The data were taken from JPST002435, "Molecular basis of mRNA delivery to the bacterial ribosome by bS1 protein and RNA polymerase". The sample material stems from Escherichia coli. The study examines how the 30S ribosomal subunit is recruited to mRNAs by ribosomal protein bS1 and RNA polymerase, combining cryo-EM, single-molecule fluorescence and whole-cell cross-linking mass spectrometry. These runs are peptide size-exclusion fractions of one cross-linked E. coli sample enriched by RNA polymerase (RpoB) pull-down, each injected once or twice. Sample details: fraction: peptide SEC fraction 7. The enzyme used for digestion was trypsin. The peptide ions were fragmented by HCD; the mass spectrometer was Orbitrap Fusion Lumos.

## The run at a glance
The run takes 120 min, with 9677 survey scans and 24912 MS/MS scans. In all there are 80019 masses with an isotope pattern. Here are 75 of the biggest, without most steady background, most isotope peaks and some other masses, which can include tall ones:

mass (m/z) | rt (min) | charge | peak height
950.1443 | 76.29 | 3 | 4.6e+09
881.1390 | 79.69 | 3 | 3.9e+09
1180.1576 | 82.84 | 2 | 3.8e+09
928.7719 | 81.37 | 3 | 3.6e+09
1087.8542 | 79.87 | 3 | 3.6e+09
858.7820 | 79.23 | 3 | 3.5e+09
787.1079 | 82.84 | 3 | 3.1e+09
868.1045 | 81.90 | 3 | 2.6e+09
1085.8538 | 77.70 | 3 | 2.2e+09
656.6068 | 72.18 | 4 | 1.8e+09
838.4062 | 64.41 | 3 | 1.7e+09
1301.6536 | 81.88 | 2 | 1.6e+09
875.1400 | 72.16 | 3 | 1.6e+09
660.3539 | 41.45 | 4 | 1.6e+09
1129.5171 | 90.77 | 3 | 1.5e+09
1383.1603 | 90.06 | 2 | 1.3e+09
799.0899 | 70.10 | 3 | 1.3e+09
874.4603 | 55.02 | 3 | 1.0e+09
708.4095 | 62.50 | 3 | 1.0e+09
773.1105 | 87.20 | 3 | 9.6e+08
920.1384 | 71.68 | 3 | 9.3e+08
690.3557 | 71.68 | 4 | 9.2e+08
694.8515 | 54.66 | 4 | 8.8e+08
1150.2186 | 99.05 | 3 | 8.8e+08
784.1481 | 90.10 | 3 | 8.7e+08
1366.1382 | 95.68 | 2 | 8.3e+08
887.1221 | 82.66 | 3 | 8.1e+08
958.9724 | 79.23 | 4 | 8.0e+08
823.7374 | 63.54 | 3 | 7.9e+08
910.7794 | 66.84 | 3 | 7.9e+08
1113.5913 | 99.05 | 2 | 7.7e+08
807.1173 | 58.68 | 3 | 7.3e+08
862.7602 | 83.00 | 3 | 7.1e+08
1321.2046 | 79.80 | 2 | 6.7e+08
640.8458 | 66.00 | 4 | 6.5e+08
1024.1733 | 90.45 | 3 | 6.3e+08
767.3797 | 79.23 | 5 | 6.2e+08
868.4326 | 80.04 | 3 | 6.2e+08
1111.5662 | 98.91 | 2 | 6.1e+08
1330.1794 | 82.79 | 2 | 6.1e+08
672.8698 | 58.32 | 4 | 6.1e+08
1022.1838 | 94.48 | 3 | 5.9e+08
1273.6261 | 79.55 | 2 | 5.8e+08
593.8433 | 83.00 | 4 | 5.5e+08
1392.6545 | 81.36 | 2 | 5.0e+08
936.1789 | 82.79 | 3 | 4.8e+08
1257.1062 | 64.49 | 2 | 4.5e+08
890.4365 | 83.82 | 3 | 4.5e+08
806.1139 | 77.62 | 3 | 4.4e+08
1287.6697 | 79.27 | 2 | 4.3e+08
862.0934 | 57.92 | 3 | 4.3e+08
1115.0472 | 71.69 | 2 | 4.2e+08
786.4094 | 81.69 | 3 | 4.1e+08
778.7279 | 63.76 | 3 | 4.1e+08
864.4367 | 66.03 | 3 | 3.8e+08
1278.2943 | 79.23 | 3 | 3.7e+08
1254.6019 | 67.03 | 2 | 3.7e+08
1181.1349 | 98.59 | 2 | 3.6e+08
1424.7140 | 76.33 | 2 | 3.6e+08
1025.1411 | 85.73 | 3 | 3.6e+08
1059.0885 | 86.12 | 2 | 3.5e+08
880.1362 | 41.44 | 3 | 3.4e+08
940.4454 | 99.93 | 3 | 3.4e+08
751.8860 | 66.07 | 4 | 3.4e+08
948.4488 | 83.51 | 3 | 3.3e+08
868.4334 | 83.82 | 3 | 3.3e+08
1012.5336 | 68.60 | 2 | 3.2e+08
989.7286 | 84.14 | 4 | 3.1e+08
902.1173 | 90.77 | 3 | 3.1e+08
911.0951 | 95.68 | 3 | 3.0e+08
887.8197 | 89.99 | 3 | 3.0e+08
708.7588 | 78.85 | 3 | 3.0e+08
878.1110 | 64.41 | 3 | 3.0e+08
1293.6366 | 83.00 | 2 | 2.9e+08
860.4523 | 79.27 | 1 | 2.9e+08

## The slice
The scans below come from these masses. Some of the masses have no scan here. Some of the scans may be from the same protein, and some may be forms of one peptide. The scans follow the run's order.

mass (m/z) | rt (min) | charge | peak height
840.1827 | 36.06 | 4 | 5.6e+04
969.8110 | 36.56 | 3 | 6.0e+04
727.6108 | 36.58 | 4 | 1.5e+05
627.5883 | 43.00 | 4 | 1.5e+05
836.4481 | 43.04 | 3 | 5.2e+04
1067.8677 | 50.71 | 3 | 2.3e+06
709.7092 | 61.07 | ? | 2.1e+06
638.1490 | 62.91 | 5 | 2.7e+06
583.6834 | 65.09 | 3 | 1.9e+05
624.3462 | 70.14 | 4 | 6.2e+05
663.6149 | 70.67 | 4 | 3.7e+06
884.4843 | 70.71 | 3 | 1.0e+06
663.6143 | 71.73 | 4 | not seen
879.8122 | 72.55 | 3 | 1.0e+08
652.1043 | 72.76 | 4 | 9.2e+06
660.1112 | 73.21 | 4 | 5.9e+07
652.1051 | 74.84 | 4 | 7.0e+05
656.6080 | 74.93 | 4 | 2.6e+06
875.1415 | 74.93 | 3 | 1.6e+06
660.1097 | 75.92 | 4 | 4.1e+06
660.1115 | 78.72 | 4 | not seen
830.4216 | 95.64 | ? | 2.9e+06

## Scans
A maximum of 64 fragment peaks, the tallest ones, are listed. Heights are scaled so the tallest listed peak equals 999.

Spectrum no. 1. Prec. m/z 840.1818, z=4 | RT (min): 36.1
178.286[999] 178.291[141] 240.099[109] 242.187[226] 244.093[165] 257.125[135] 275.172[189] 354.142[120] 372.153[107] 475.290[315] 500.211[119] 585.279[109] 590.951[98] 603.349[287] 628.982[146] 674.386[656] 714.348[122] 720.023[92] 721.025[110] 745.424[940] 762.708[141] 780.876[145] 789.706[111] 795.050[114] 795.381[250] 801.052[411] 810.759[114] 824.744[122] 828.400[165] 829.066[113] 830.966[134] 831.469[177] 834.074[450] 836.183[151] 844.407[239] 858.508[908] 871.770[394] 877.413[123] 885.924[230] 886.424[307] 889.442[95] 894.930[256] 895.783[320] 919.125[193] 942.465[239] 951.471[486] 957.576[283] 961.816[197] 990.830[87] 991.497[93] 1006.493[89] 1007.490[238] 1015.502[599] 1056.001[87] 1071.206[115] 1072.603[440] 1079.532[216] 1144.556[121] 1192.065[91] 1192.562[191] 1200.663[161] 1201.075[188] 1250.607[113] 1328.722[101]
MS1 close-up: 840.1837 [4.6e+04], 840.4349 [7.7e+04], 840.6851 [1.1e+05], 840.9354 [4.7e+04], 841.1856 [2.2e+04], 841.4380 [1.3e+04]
Match: QVHEQC[+57.0215]LALHSQQQTLQQQDVLAAQSLQK
Match confidence: 0.99
Assignments: 275.172 (y2) | 475.290 (y4) | 603.349 (y5) | 674.386 (y6) | 745.424 (y7) | 858.508 (y8) | 957.576 (y9) | 1072.603 (y10) | 1200.663 (y11) | 1328.722 (y12) | 1079.532 (b9) | 844.407 (b14^2) | 894.930 (b15^2) | 951.471 (b16^2) | 1015.502 (b17^2) | 720.023 (b18^3) | 762.708 (b19^3) | 1201.075 (b20^2) | 801.052 (b20^3) | 1250.607 (b21^2) | 834.074 (b21^3) | 871.770 (b22^3) | 919.125 (b24^3) | 961.816 (b25^3) | 990.830 (b26^3) | 1071.206 (b28^3) | 885.924 (b15-H2O^2) | 886.424 (b15-NH3^2) | 942.465 (b16-H2O^2) | 1006.493 (b17-H2O^2) | 1192.065 (b20-H2O^2) | 1192.562 (b20-NH3^2) | 244.093 (internal QD) | 257.125 (internal QQ) | 372.153 (internal QQD) | 500.211 (internal QQQD)

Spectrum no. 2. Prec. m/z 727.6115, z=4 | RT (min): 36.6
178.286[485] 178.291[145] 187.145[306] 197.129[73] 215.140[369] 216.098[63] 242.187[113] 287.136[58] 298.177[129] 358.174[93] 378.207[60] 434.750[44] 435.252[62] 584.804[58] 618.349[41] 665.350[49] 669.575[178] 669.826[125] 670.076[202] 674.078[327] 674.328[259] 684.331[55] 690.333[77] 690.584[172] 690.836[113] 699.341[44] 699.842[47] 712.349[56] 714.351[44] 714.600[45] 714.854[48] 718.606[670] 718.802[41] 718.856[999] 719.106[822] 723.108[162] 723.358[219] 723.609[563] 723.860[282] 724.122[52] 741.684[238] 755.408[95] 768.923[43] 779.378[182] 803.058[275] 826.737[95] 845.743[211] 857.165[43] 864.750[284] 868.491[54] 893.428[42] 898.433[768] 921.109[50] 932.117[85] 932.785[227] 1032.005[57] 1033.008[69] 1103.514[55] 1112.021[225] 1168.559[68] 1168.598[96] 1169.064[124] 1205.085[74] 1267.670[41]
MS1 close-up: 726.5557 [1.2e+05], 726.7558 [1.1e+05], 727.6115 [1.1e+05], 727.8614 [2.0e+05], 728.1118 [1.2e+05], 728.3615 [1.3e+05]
Match: LTTGGAAIC[+57.0215]EQC[+57.0215]HQLVGQDLHQELTK
Match confidence: 0.99
Assignments: 618.349 (y5) | 755.408 (y6) | 378.207 (y6^2) | 868.491 (y7) | 434.750 (y7^2) | 1168.598 (y10) | 584.804 (y10^2) | 1267.670 (y11) | 1032.005 (y17^2) | 1112.021 (y18^2) | 741.684 (y18^3) | 1168.559 (y19^2) | 779.378 (y19^3) | 803.058 (y20^3) | 826.737 (y21^3) | 845.743 (y22^3) | 864.750 (y23^3) | 898.433 (y24^3) | 674.078 (y24^4) | 932.117 (y25^3) | 699.341 (y25^4) | 215.140 (b2) | 921.109 (b25^3) | 1103.514 (y18-NH3^2) | 197.129 (b2-H2O) | 298.177 (b3-H2O) | 187.145 (a2) | 723.108 (p-H2O^4) | 723.358 (p-NH3^4) | 216.098 (internal TGG) | 287.136 (internal TGGA) | 674.328 (y24^4 isotope) | 723.609 (p-NH3^4 isotope) | 723.860 (p-NH3^4 2nd isotope) | 1169.064 (y19^2 isotope)

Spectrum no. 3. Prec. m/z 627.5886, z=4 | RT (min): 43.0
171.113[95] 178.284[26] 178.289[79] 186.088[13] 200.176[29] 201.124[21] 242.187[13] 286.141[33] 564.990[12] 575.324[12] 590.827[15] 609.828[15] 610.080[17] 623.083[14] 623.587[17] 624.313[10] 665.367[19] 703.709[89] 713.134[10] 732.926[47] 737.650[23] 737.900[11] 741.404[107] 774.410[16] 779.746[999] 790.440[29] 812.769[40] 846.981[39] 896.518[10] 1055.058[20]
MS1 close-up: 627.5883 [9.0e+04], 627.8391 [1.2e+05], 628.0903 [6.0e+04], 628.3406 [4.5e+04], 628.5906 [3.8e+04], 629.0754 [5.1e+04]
Match: AVDLDDSVLDKRPPQLSGGQLQR
Match confidence: 0.90
Assignments: 590.827 (y11^2) | 732.926 (y13^2) | 790.440 (y14^2) | 846.981 (y15^2) | 564.990 (y15^3) | 896.518 (y16^2) | 665.367 (y18^3) | 1055.058 (y19^2) | 703.709 (y19^3) | 741.404 (y20^3) | 779.746 (y21^3) | 812.769 (y22^3) | 609.828 (y22^4) | 171.113 (b2) | 286.141 (b3) | 623.083 (p-H2O^4) | 186.088 (internal GQ) | 201.124 (internal LS) | 610.080 (y22^4 isotope)

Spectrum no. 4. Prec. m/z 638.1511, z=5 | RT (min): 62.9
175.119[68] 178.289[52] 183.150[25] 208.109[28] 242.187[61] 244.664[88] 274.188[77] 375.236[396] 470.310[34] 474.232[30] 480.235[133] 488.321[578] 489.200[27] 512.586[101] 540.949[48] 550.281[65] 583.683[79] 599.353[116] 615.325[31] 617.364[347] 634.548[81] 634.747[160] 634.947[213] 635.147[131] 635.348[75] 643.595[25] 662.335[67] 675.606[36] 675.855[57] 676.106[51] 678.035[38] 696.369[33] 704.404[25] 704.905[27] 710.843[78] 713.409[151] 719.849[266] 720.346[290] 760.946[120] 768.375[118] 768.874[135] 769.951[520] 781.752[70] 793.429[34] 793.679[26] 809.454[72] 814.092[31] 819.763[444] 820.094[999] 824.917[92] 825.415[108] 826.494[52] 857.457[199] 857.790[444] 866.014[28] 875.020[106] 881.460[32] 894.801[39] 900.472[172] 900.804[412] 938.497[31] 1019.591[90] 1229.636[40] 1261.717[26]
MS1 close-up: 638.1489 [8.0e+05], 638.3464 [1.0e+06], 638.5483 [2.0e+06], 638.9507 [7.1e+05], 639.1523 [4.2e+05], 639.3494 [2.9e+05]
Match: QPE[-18.0106]VKEEKPEFDPILLRPVDDLELTVR
Match confidence: 0.10
Close rivals: QPEVKE[-18.0106]EKPEFDPILLRPVDDLELTVR, 0.10; QPEVKEE[-18.0106]KPEFDPILLRPVDDLELTVR, 0.10; QPEVKEEKPE[-18.0106]FDPILLRPVDDLELTVR, 0.10
Assignments under the best match: 175.119 (y1) | 274.188 (y2) | 375.236 (y3) | 488.321 (y4) | 244.664 (y4^2) | 617.364 (y5) | 713.409 (y12^2) | 769.951 (y13^2) | 826.494 (y14^2) | 875.020 (y15^2) | 583.683 (y15^3) | 662.335 (b11^2) | 719.849 (b12^2) | 480.235 (b12^3) | 768.375 (b13^2) | 512.586 (b13^3) | 824.917 (b14^2) | 550.281 (b14^3) | 881.460 (b15^2) | 819.763 (b21^3) | 857.457 (b22^3) | 900.472 (b23^3) | 470.310 (y4-H2O) | 599.353 (y5-H2O) | 704.404 (y12-H2O^2) | 760.946 (y13-H2O^2) | 866.014 (y15-H2O^2) | 208.109 (b2-H2O) | 710.843 (b12-H2O^2) | 634.548 (p-H2O^5) | 634.747 (p-NH3^5) | 489.200 (internal PEFD) | 634.947 (p-NH3^5 isotope) | 635.147 (p-NH3^5 2nd isotope) | 635.348 (p-NH3^5 3rd isotope) | 704.905 (y12-H2O^2 isotope) | 720.346 (b12^2 isotope) | 768.874 (b13^2 isotope) | 820.094 (b21^3 isotope) | 825.415 (b14^2 isotope) | 857.790 (b22^3 isotope) | 900.804 (b23^3 isotope)

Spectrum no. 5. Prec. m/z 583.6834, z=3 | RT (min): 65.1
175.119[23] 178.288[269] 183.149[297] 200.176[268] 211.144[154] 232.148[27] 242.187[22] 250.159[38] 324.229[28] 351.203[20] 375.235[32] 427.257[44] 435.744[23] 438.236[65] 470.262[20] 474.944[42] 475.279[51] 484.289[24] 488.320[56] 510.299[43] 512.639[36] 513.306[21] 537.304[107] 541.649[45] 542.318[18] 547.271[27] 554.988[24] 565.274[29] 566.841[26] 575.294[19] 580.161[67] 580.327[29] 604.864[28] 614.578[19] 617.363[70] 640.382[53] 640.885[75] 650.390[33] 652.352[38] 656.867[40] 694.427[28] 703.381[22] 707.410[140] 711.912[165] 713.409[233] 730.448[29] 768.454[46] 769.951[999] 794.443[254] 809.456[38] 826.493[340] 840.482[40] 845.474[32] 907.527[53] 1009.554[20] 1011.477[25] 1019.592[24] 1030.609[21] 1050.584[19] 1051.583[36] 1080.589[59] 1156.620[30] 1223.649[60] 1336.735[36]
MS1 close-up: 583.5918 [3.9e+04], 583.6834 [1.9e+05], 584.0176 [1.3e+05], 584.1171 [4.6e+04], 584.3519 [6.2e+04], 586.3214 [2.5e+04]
Match: PILLRPVDDLELTVR
Match confidence: 0.99
Assignments: 175.119 (y1) | 375.235 (y3) | 488.320 (y4) | 617.363 (y5) | 730.448 (y6) | 845.474 (y7) | 1156.620 (y10) | 656.867 (y11^2) | 713.409 (y12^2) | 769.951 (y13^2) | 826.493 (y14^2) | 211.144 (b2) | 324.229 (b3) | 1019.592 (b9) | 510.299 (b9^2) | 566.841 (b10^2) | 183.149 (a2)

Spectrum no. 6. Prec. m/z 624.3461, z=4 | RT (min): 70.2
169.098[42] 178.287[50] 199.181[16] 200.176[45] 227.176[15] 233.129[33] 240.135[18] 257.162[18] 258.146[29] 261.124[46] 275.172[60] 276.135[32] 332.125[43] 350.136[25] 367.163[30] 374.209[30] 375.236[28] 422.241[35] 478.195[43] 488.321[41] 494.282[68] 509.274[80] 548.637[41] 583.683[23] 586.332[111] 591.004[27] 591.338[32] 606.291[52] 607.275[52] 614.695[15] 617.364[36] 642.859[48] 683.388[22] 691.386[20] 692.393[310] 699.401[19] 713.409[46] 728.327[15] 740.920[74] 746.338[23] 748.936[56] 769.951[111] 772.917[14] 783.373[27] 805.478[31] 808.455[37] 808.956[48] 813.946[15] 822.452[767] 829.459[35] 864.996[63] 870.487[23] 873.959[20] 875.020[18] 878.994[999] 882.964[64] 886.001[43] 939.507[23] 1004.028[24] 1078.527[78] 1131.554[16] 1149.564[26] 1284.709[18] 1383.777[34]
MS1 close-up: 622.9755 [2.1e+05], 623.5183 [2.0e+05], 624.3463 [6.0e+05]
Against scan 5, the neutral mass is about 745.33 Da heavier. Recurring here: scan 5's y3, y4, y5, y12^2 and y13^2. Shifted by that mass, divided by the ion's charge: that scan's b9^2 to 882.964 (b15^2 here), b10^2 to 939.507 (b16^2 here).
Match: EKPEFDPILLRPVDDLELTVR
Match confidence: 0.90
Assignments: 375.236 (y3) | 488.321 (y4) | 617.364 (y5) | 713.409 (y12^2) | 769.951 (y13^2) | 875.020 (y15^2) | 583.683 (y15^3) | 258.146 (b2) | 746.338 (b6) | 882.964 (b15^2) | 939.507 (b16^2) | 1004.028 (b17^2) | 257.162 (y2-NH3) | 240.135 (b2-H2O) | 169.098 (b3-H2O^2) | 728.327 (b6-H2O) | 873.959 (b15-H2O^2)

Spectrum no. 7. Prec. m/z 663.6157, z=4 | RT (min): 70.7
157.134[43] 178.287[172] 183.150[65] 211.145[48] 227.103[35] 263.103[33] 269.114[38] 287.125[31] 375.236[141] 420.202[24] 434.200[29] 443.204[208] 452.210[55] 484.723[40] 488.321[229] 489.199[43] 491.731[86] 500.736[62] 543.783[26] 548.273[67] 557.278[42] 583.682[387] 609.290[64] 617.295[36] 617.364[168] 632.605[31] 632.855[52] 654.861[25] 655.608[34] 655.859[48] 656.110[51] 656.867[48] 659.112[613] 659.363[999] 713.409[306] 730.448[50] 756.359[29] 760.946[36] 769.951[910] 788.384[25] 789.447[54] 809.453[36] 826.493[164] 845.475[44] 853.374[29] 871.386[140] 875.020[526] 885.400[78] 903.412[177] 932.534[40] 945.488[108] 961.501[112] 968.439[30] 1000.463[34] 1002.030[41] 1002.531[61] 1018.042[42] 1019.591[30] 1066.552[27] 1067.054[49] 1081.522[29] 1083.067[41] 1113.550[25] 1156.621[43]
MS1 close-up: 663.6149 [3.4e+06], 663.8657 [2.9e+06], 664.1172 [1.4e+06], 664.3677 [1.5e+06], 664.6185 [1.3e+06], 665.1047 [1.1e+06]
Against scan 6, this peptide measures about 157.08 Da heavier. The peaks in common include that scan's y3, y4, y5, y12^2, y13^2, y15^2 and y15^3. Shifted by that mass, divided by the ion's charge: that scan's b6 to 903.412 (b7 here), b15^2 to 961.501 (b16^2 here), b16^2 to 1018.042 (b17^2 here).
Match: E[+14.0157]E[+14.0157]KPEFDPILLRPVDDLELTVR
Match confidence: 0.85
Assignments: 375.236 (y3) | 488.321 (y4) | 617.364 (y5) | 730.448 (y6) | 845.475 (y7) | 1156.621 (y10) | 656.867 (y11^2) | 713.409 (y12^2) | 769.951 (y13^2) | 826.493 (y14^2) | 875.020 (y15^2) | 583.682 (y15^3) | 932.534 (y16^2) | 287.125 (b2) | 788.384 (b6) | 903.412 (b7) | 452.210 (b7^2) | 1000.463 (b8) | 500.736 (b8^2) | 1113.550 (b9) | 557.278 (b9^2) | 961.501 (b16^2) | 1018.042 (b17^2) | 760.946 (y13-H2O^2) | 269.114 (b2-H2O) | 885.400 (b7-H2O) | 443.204 (b7-H2O^2) | 491.731 (b8-H2O^2) | 548.273 (b9-H2O^2) | 659.112 (p-H2O^4) | 659.363 (p-NH3^4) | 183.150 (internal PI-CO) | 211.145 (internal PI) | 227.103 (internal PE) | 263.103 (internal FD) | 489.199 (internal PEFD)

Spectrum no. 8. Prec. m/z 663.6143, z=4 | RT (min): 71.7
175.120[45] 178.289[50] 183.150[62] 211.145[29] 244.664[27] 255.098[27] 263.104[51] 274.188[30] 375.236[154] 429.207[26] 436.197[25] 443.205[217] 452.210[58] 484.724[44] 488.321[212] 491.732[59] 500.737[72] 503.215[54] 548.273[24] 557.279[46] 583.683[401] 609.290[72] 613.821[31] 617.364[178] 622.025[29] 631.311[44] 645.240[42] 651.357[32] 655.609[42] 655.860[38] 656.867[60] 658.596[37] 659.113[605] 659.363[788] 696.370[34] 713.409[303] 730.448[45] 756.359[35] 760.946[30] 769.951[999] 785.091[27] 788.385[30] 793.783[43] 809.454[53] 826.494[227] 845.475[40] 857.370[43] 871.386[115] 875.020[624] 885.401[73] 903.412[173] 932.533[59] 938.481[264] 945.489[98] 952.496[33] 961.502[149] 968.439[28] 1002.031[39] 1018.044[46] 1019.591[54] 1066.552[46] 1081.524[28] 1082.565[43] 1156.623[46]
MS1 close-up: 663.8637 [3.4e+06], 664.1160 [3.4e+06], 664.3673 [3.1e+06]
Match: E[+14.0157]EKPE[+14.0157]FDPILLRPVDDLELTVR
Match confidence: 0.25
Close rivals: EE[+14.0157]KPE[+14.0157]FDPILLRPVDDLELTVR, 0.25; E[+14.0157]EKPEFD[+14.0157]PILLRPVDDLELTVR, 0.10; EE[+14.0157]KPEFD[+14.0157]PILLRPVDDLELTVR, 0.10
Assignments under the best match: 175.120 (y1) | 274.188 (y2) | 375.236 (y3) | 488.321 (y4) | 244.664 (y4^2) | 617.364 (y5) | 730.448 (y6) | 845.475 (y7) | 1156.623 (y10) | 656.867 (y11^2) | 713.409 (y12^2) | 769.951 (y13^2) | 826.494 (y14^2) | 875.020 (y15^2) | 583.683 (y15^3) | 932.533 (y16^2) | 622.025 (y16^3) | 793.783 (y20^3) | 788.385 (b6) | 903.412 (b7) | 452.210 (b7^2) | 500.737 (b8^2) | 557.279 (b9^2) | 613.821 (b10^2) | 961.502 (b16^2) | 1018.044 (b17^2) | 1082.565 (b18^2) | 760.946 (y13-H2O^2) | 255.098 (b2-H2O) | 885.401 (b7-H2O) | 443.205 (b7-H2O^2) | 491.732 (b8-H2O^2) | 548.273 (b9-H2O^2) | 952.496 (b16-H2O^2) | 659.113 (p-H2O^4) | 659.363 (p-NH3^4) | 183.150 (internal PI-CO) | 211.145 (internal PI) | 263.104 (internal FD) | 503.215 (internal PE[+14.0157]FD)

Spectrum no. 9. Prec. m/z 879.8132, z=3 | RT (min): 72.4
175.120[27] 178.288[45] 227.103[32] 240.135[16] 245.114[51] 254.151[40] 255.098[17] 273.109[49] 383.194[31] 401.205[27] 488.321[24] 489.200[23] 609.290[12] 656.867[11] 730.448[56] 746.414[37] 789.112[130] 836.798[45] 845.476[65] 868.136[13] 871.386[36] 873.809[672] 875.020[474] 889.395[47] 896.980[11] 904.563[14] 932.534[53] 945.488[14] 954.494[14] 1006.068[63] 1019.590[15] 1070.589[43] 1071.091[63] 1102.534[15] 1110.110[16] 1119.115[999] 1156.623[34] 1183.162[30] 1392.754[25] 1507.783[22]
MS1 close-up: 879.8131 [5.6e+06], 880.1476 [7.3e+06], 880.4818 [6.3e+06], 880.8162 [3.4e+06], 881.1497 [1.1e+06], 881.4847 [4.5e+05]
Match: E[+14.0157]EKPEFDPILLRPVDDLELTVR
Match confidence: 0.45
Close rivals: EE[+14.0157]KPEFDPILLRPVDDLELTVR, 0.45
Assignments under the best match: 175.120 (y1) | 488.321 (y4) | 730.448 (y6) | 845.476 (y7) | 1156.623 (y10) | 656.867 (y11^2) | 875.020 (y15^2) | 932.534 (y16^2) | 1006.068 (y17^2) | 1070.589 (y18^2) | 1119.115 (y19^2) | 746.414 (y19^3) | 1183.162 (y20^2) | 789.112 (y20^3) | 273.109 (b2) | 401.205 (b3) | 889.395 (b7) | 896.980 (b15^2) | 954.494 (b16^2) | 1110.110 (y19-H2O^2) | 255.098 (b2-H2O) | 383.194 (b3-H2O) | 609.290 (b5-H2O) | 871.386 (b7-H2O) | 945.488 (b16-H2O^2) | 245.114 (a2) | 873.809 (p-H2O^3) | 227.103 (internal PE) | 489.200 (internal PEFD) | 1071.091 (y18^2 isotope)

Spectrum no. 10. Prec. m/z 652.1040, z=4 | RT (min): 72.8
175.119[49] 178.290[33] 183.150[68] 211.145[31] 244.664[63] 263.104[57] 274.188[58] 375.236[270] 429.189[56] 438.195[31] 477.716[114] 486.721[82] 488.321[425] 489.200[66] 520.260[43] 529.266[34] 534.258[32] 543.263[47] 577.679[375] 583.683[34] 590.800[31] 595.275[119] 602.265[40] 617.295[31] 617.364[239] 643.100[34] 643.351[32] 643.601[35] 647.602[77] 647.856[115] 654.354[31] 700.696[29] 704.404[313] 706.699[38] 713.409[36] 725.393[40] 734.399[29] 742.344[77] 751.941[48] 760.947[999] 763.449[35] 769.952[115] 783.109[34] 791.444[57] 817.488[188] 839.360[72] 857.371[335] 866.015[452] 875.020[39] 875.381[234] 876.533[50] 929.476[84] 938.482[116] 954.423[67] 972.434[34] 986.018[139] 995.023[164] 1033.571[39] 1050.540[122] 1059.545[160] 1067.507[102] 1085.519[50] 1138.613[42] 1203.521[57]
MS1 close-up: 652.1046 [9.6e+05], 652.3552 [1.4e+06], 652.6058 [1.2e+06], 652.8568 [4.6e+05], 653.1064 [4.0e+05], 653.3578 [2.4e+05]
Match: EEKPEFDPILLRPVD[-18.0106]DLELTVR
Match confidence: 0.45
Close rivals: EEKPEFDPILLRPVDD[-18.0106]LELTVR, 0.45
Assignments under the best match: 175.119 (y1) | 274.188 (y2) | 375.236 (y3) | 488.321 (y4) | 244.664 (y4^2) | 617.364 (y5) | 1138.613 (y10) | 647.856 (y11^2) | 704.404 (y12^2) | 760.947 (y13^2) | 817.488 (y14^2) | 866.015 (y15^2) | 577.679 (y15^3) | 783.109 (y20^3) | 875.381 (b7) | 438.195 (b7^2) | 972.434 (b8) | 486.721 (b8^2) | 1085.519 (b9) | 543.263 (b9^2) | 734.399 (b12^2) | 938.482 (b16^2) | 995.023 (b17^2) | 1059.545 (b18^2) | 706.699 (b18^3) | 751.941 (y13-H2O^2) | 595.275 (b5-H2O) | 742.344 (b6-H2O) | 857.371 (b7-H2O) | 429.189 (b7-H2O^2) | 954.423 (b8-H2O) | 477.716 (b8-H2O^2) | 1067.507 (b9-H2O) | 534.258 (b9-H2O^2) | 590.800 (b10-H2O^2) | 725.393 (b12-H2O^2) | 929.476 (b16-H2O^2) | 986.018 (b17-H2O^2) | 1050.540 (b18-H2O^2) | 647.602 (p-H2O^4) | 183.150 (internal PI-CO) | 211.145 (internal PI) | 263.104 (internal FD) | 489.200 (internal PEFD)

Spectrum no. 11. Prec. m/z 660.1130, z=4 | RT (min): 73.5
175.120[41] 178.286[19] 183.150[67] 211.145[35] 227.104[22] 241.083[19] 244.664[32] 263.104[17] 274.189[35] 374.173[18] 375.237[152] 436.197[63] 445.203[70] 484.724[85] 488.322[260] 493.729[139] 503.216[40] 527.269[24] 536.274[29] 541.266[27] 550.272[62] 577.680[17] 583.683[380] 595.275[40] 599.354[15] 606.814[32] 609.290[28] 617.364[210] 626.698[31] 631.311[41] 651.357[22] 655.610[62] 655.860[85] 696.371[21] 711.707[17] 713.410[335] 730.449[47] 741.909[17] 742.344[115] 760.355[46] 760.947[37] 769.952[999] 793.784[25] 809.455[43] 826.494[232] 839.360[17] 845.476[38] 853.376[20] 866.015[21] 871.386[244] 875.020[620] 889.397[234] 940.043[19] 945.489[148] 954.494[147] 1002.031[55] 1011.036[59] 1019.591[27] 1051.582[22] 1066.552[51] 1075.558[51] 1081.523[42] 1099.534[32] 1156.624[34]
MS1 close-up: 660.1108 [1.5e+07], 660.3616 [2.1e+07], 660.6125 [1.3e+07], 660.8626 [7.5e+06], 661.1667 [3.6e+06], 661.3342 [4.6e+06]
Match: no peptide assigned

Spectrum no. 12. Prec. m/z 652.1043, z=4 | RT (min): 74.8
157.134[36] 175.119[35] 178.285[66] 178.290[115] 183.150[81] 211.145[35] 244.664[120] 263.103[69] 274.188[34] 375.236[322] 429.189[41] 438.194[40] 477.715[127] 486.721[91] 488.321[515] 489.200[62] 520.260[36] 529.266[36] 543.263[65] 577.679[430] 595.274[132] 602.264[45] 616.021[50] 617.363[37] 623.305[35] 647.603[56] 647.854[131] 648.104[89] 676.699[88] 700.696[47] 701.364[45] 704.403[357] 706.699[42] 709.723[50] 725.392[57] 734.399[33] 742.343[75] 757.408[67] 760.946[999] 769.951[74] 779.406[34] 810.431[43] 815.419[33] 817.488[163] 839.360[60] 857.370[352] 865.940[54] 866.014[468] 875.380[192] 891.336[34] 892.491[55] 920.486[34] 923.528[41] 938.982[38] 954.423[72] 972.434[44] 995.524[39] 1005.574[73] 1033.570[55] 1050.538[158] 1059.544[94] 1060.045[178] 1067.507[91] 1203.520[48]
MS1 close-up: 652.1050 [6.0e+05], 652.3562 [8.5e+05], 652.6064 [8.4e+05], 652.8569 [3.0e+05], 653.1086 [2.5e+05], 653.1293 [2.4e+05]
Match: EEKPEFDPILLRPVDD[-18.0106]LELTVR
Match confidence: 0.45
Close rivals: EEKPEFDPILLRPVD[-18.0106]DLELTVR, 0.35
Assignments under the best match: 175.119 (y1) | 274.188 (y2) | 375.236 (y3) | 488.321 (y4) | 244.664 (y4^2) | 617.363 (y5) | 704.403 (y12^2) | 760.946 (y13^2) | 817.488 (y14^2) | 866.014 (y15^2) | 577.679 (y15^3) | 923.528 (y16^2) | 616.021 (y16^3) | 875.380 (b7) | 438.194 (b7^2) | 972.434 (b8) | 486.721 (b8^2) | 543.263 (b9^2) | 734.399 (b12^2) | 1059.544 (b18^2) | 706.699 (b18^3) | 810.431 (y7-NH3) | 595.274 (b5-H2O) | 742.343 (b6-H2O) | 857.370 (b7-H2O) | 429.189 (b7-H2O^2) | 954.423 (b8-H2O) | 477.715 (b8-H2O^2) | 1067.507 (b9-H2O) | 725.392 (b12-H2O^2) | 1050.538 (b18-H2O^2) | 647.603 (p-H2O^4) | 183.150 (internal PI-CO) | 211.145 (internal PI) | 263.103 (internal FD) | 489.200 (internal PEFD) | 647.854 (p-H2O^4 isotope) | 648.104 (p-H2O^4 2nd isotope) | 1060.045 (b18^2 isotope)

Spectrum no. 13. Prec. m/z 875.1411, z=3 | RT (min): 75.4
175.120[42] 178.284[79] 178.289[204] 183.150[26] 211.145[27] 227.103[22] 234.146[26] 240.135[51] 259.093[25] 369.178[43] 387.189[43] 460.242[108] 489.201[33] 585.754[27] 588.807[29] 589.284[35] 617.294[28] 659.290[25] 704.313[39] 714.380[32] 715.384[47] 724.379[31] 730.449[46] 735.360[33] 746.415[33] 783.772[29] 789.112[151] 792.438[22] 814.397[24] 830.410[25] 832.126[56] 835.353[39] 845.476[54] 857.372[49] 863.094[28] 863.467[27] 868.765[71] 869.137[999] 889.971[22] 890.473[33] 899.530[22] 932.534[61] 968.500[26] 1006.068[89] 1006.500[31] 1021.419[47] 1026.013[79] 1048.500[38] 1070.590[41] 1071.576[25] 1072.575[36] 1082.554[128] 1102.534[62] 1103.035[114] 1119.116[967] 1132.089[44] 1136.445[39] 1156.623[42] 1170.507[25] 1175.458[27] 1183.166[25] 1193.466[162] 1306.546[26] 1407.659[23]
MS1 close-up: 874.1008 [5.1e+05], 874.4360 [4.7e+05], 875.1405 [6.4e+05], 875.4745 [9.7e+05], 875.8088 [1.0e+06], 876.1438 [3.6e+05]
Relative to scan 7, this peptide measures about 28.03 Da lighter. Recurring here: that scan's y6, y7, y10 and y16^2. Moved by the same mass: that scan's b2 to 259.093.
Match: EEKPEFDPILLRPVDDLELTVR
Match confidence: 0.90
Assignments: 175.120 (y1) | 730.449 (y6) | 845.476 (y7) | 1156.623 (y10) | 932.534 (y16^2) | 1006.068 (y17^2) | 1070.590 (y18^2) | 1119.116 (y19^2) | 746.415 (y19^3) | 1183.166 (y20^2) | 789.112 (y20^3) | 832.126 (y21^3) | 259.093 (b2) | 387.189 (b3) | 889.971 (b15^2) | 369.178 (b3-H2O) | 857.372 (b7-H2O) | 869.137 (p-H2O^3) | 183.150 (internal PI-CO) | 211.145 (internal PI) | 227.103 (internal PE) | 489.201 (internal PEFD) | 890.473 (b15^2 isotope)

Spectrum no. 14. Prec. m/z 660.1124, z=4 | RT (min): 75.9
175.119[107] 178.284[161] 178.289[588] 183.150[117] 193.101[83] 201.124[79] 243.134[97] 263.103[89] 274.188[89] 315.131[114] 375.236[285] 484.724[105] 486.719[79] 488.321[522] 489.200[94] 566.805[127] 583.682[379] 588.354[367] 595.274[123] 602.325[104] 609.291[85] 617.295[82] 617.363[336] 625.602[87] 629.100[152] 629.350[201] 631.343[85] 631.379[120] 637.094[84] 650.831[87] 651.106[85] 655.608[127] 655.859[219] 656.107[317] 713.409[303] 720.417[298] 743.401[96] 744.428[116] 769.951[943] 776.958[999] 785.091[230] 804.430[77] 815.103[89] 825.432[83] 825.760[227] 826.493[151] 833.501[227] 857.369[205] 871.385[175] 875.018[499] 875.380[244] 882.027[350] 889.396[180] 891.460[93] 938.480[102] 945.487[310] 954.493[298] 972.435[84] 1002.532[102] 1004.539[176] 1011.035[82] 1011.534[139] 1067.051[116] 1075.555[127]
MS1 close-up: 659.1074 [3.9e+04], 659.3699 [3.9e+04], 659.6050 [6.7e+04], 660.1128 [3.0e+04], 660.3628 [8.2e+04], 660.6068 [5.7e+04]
Match: none found

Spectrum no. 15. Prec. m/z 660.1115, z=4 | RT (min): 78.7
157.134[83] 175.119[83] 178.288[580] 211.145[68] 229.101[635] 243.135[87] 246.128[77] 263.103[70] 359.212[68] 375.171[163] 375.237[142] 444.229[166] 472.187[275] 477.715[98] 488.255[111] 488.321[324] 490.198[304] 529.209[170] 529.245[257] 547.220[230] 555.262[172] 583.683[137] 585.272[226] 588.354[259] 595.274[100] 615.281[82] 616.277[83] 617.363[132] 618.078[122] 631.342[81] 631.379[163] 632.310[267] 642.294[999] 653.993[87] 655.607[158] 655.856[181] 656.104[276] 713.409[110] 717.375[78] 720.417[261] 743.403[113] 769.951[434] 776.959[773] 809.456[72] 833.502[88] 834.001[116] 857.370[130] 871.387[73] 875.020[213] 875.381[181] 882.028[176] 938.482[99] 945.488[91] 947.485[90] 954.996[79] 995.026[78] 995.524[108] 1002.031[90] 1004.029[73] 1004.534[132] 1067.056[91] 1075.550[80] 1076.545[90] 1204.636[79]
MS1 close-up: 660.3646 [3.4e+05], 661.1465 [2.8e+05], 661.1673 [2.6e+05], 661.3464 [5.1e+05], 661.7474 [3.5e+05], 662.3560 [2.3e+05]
Match: EEKPEFDPILLRPVDDLE[+14.0157]LTVR
Match confidence: 0.40
Assignments: 175.119 (y1) | 375.237 (y3) | 488.321 (y4) | 631.379 (y5) | 720.417 (y12^2) | 776.959 (y13^2) | 833.502 (y14^2) | 882.028 (y15^2) | 588.354 (y15^3) | 875.381 (b7) | 947.485 (b16^2) | 1004.029 (b17^2) | 1075.550 (b18^2) | 717.375 (b18^3) | 595.274 (b5-H2O) | 857.370 (b7-H2O) | 477.715 (b8-H2O^2) | 938.482 (b16-H2O^2) | 995.026 (b17-H2O^2) | 995.524 (b17-NH3^2) | 655.607 (p-H2O^4) | 655.856 (p-NH3^4) | 656.104 (p-NH3^4 isotope) | 834.001 (y14^2 isotope) | 1004.534 (b17^2 isotope)

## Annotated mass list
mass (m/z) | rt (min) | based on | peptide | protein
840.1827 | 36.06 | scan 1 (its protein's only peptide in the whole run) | QVHEQC[+57.0215]LALHSQQQTLQQQDVLAAQSLQK | sbcC (rests on one peptide)
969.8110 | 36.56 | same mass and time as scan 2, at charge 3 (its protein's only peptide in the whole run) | LTTGGAAIC[+57.0215]EQC[+57.0215]HQLVGQDLHQELTK | marR (rests on one peptide)
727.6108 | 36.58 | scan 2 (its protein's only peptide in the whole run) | LTTGGAAIC[+57.0215]EQC[+57.0215]HQLVGQDLHQELTK | marR (rests on one peptide)
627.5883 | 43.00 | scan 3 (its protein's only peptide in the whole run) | AVDLDDSVLDKRPPQLSGGQLQR | nikE (rests on one peptide)
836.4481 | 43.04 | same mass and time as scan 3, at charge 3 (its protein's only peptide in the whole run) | AVDLDDSVLDKRPPQLSGGQLQR | nikE (rests on one peptide)
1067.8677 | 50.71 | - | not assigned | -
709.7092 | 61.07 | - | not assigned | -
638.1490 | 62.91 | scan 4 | QPE[-18.0106]VKEEKPEFDPILLRPVDDLELTVR (only a guess) | rpoA, if the peptide is right
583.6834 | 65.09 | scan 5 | PILLRPVDDLELTVR | rpoA
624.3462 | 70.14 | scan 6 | EKPEFDPILLRPVDDLELTVR | rpoA
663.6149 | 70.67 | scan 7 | E[+14.0157]E[+14.0157]KPEFDPILLRPVDDLELTVR | rpoA
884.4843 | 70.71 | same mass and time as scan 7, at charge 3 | E[+14.0157]E[+14.0157]KPEFDPILLRPVDDLELTVR | rpoA
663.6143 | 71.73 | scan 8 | E[+14.0157]EKPE[+14.0157]FDPILLRPVDDLELTVR (only a guess) | rpoA, if the peptide is right
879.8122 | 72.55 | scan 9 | E[+14.0157]EKPEFDPILLRPVDDLELTVR (site uncertain) | rpoA
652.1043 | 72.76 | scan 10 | EEKPEFDPILLRPVD[-18.0106]DLELTVR (site uncertain) | rpoA
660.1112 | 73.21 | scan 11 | not assigned | -
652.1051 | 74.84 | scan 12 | EEKPEFDPILLRPVDD[-18.0106]LELTVR (site uncertain) | rpoA
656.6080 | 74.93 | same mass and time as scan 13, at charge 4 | EEKPEFDPILLRPVDDLELTVR | rpoA
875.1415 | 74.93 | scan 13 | EEKPEFDPILLRPVDDLELTVR | rpoA
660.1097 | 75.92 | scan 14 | not assigned | -
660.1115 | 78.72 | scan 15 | EEKPEFDPILLRPVDDLE[+14.0157]LTVR (only a guess) | rpoA, if the peptide is right
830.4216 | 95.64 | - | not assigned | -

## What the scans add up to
- Scans 5, 6, 7, 9, 10, 12 and 13: 3 peptides of DNA-directed RNA polymerase subunit alpha (rpoA, P0A7Z6). These scans cover residues 244-265 of its 329 residues. Scans 4, 8 and 15 may belong here too.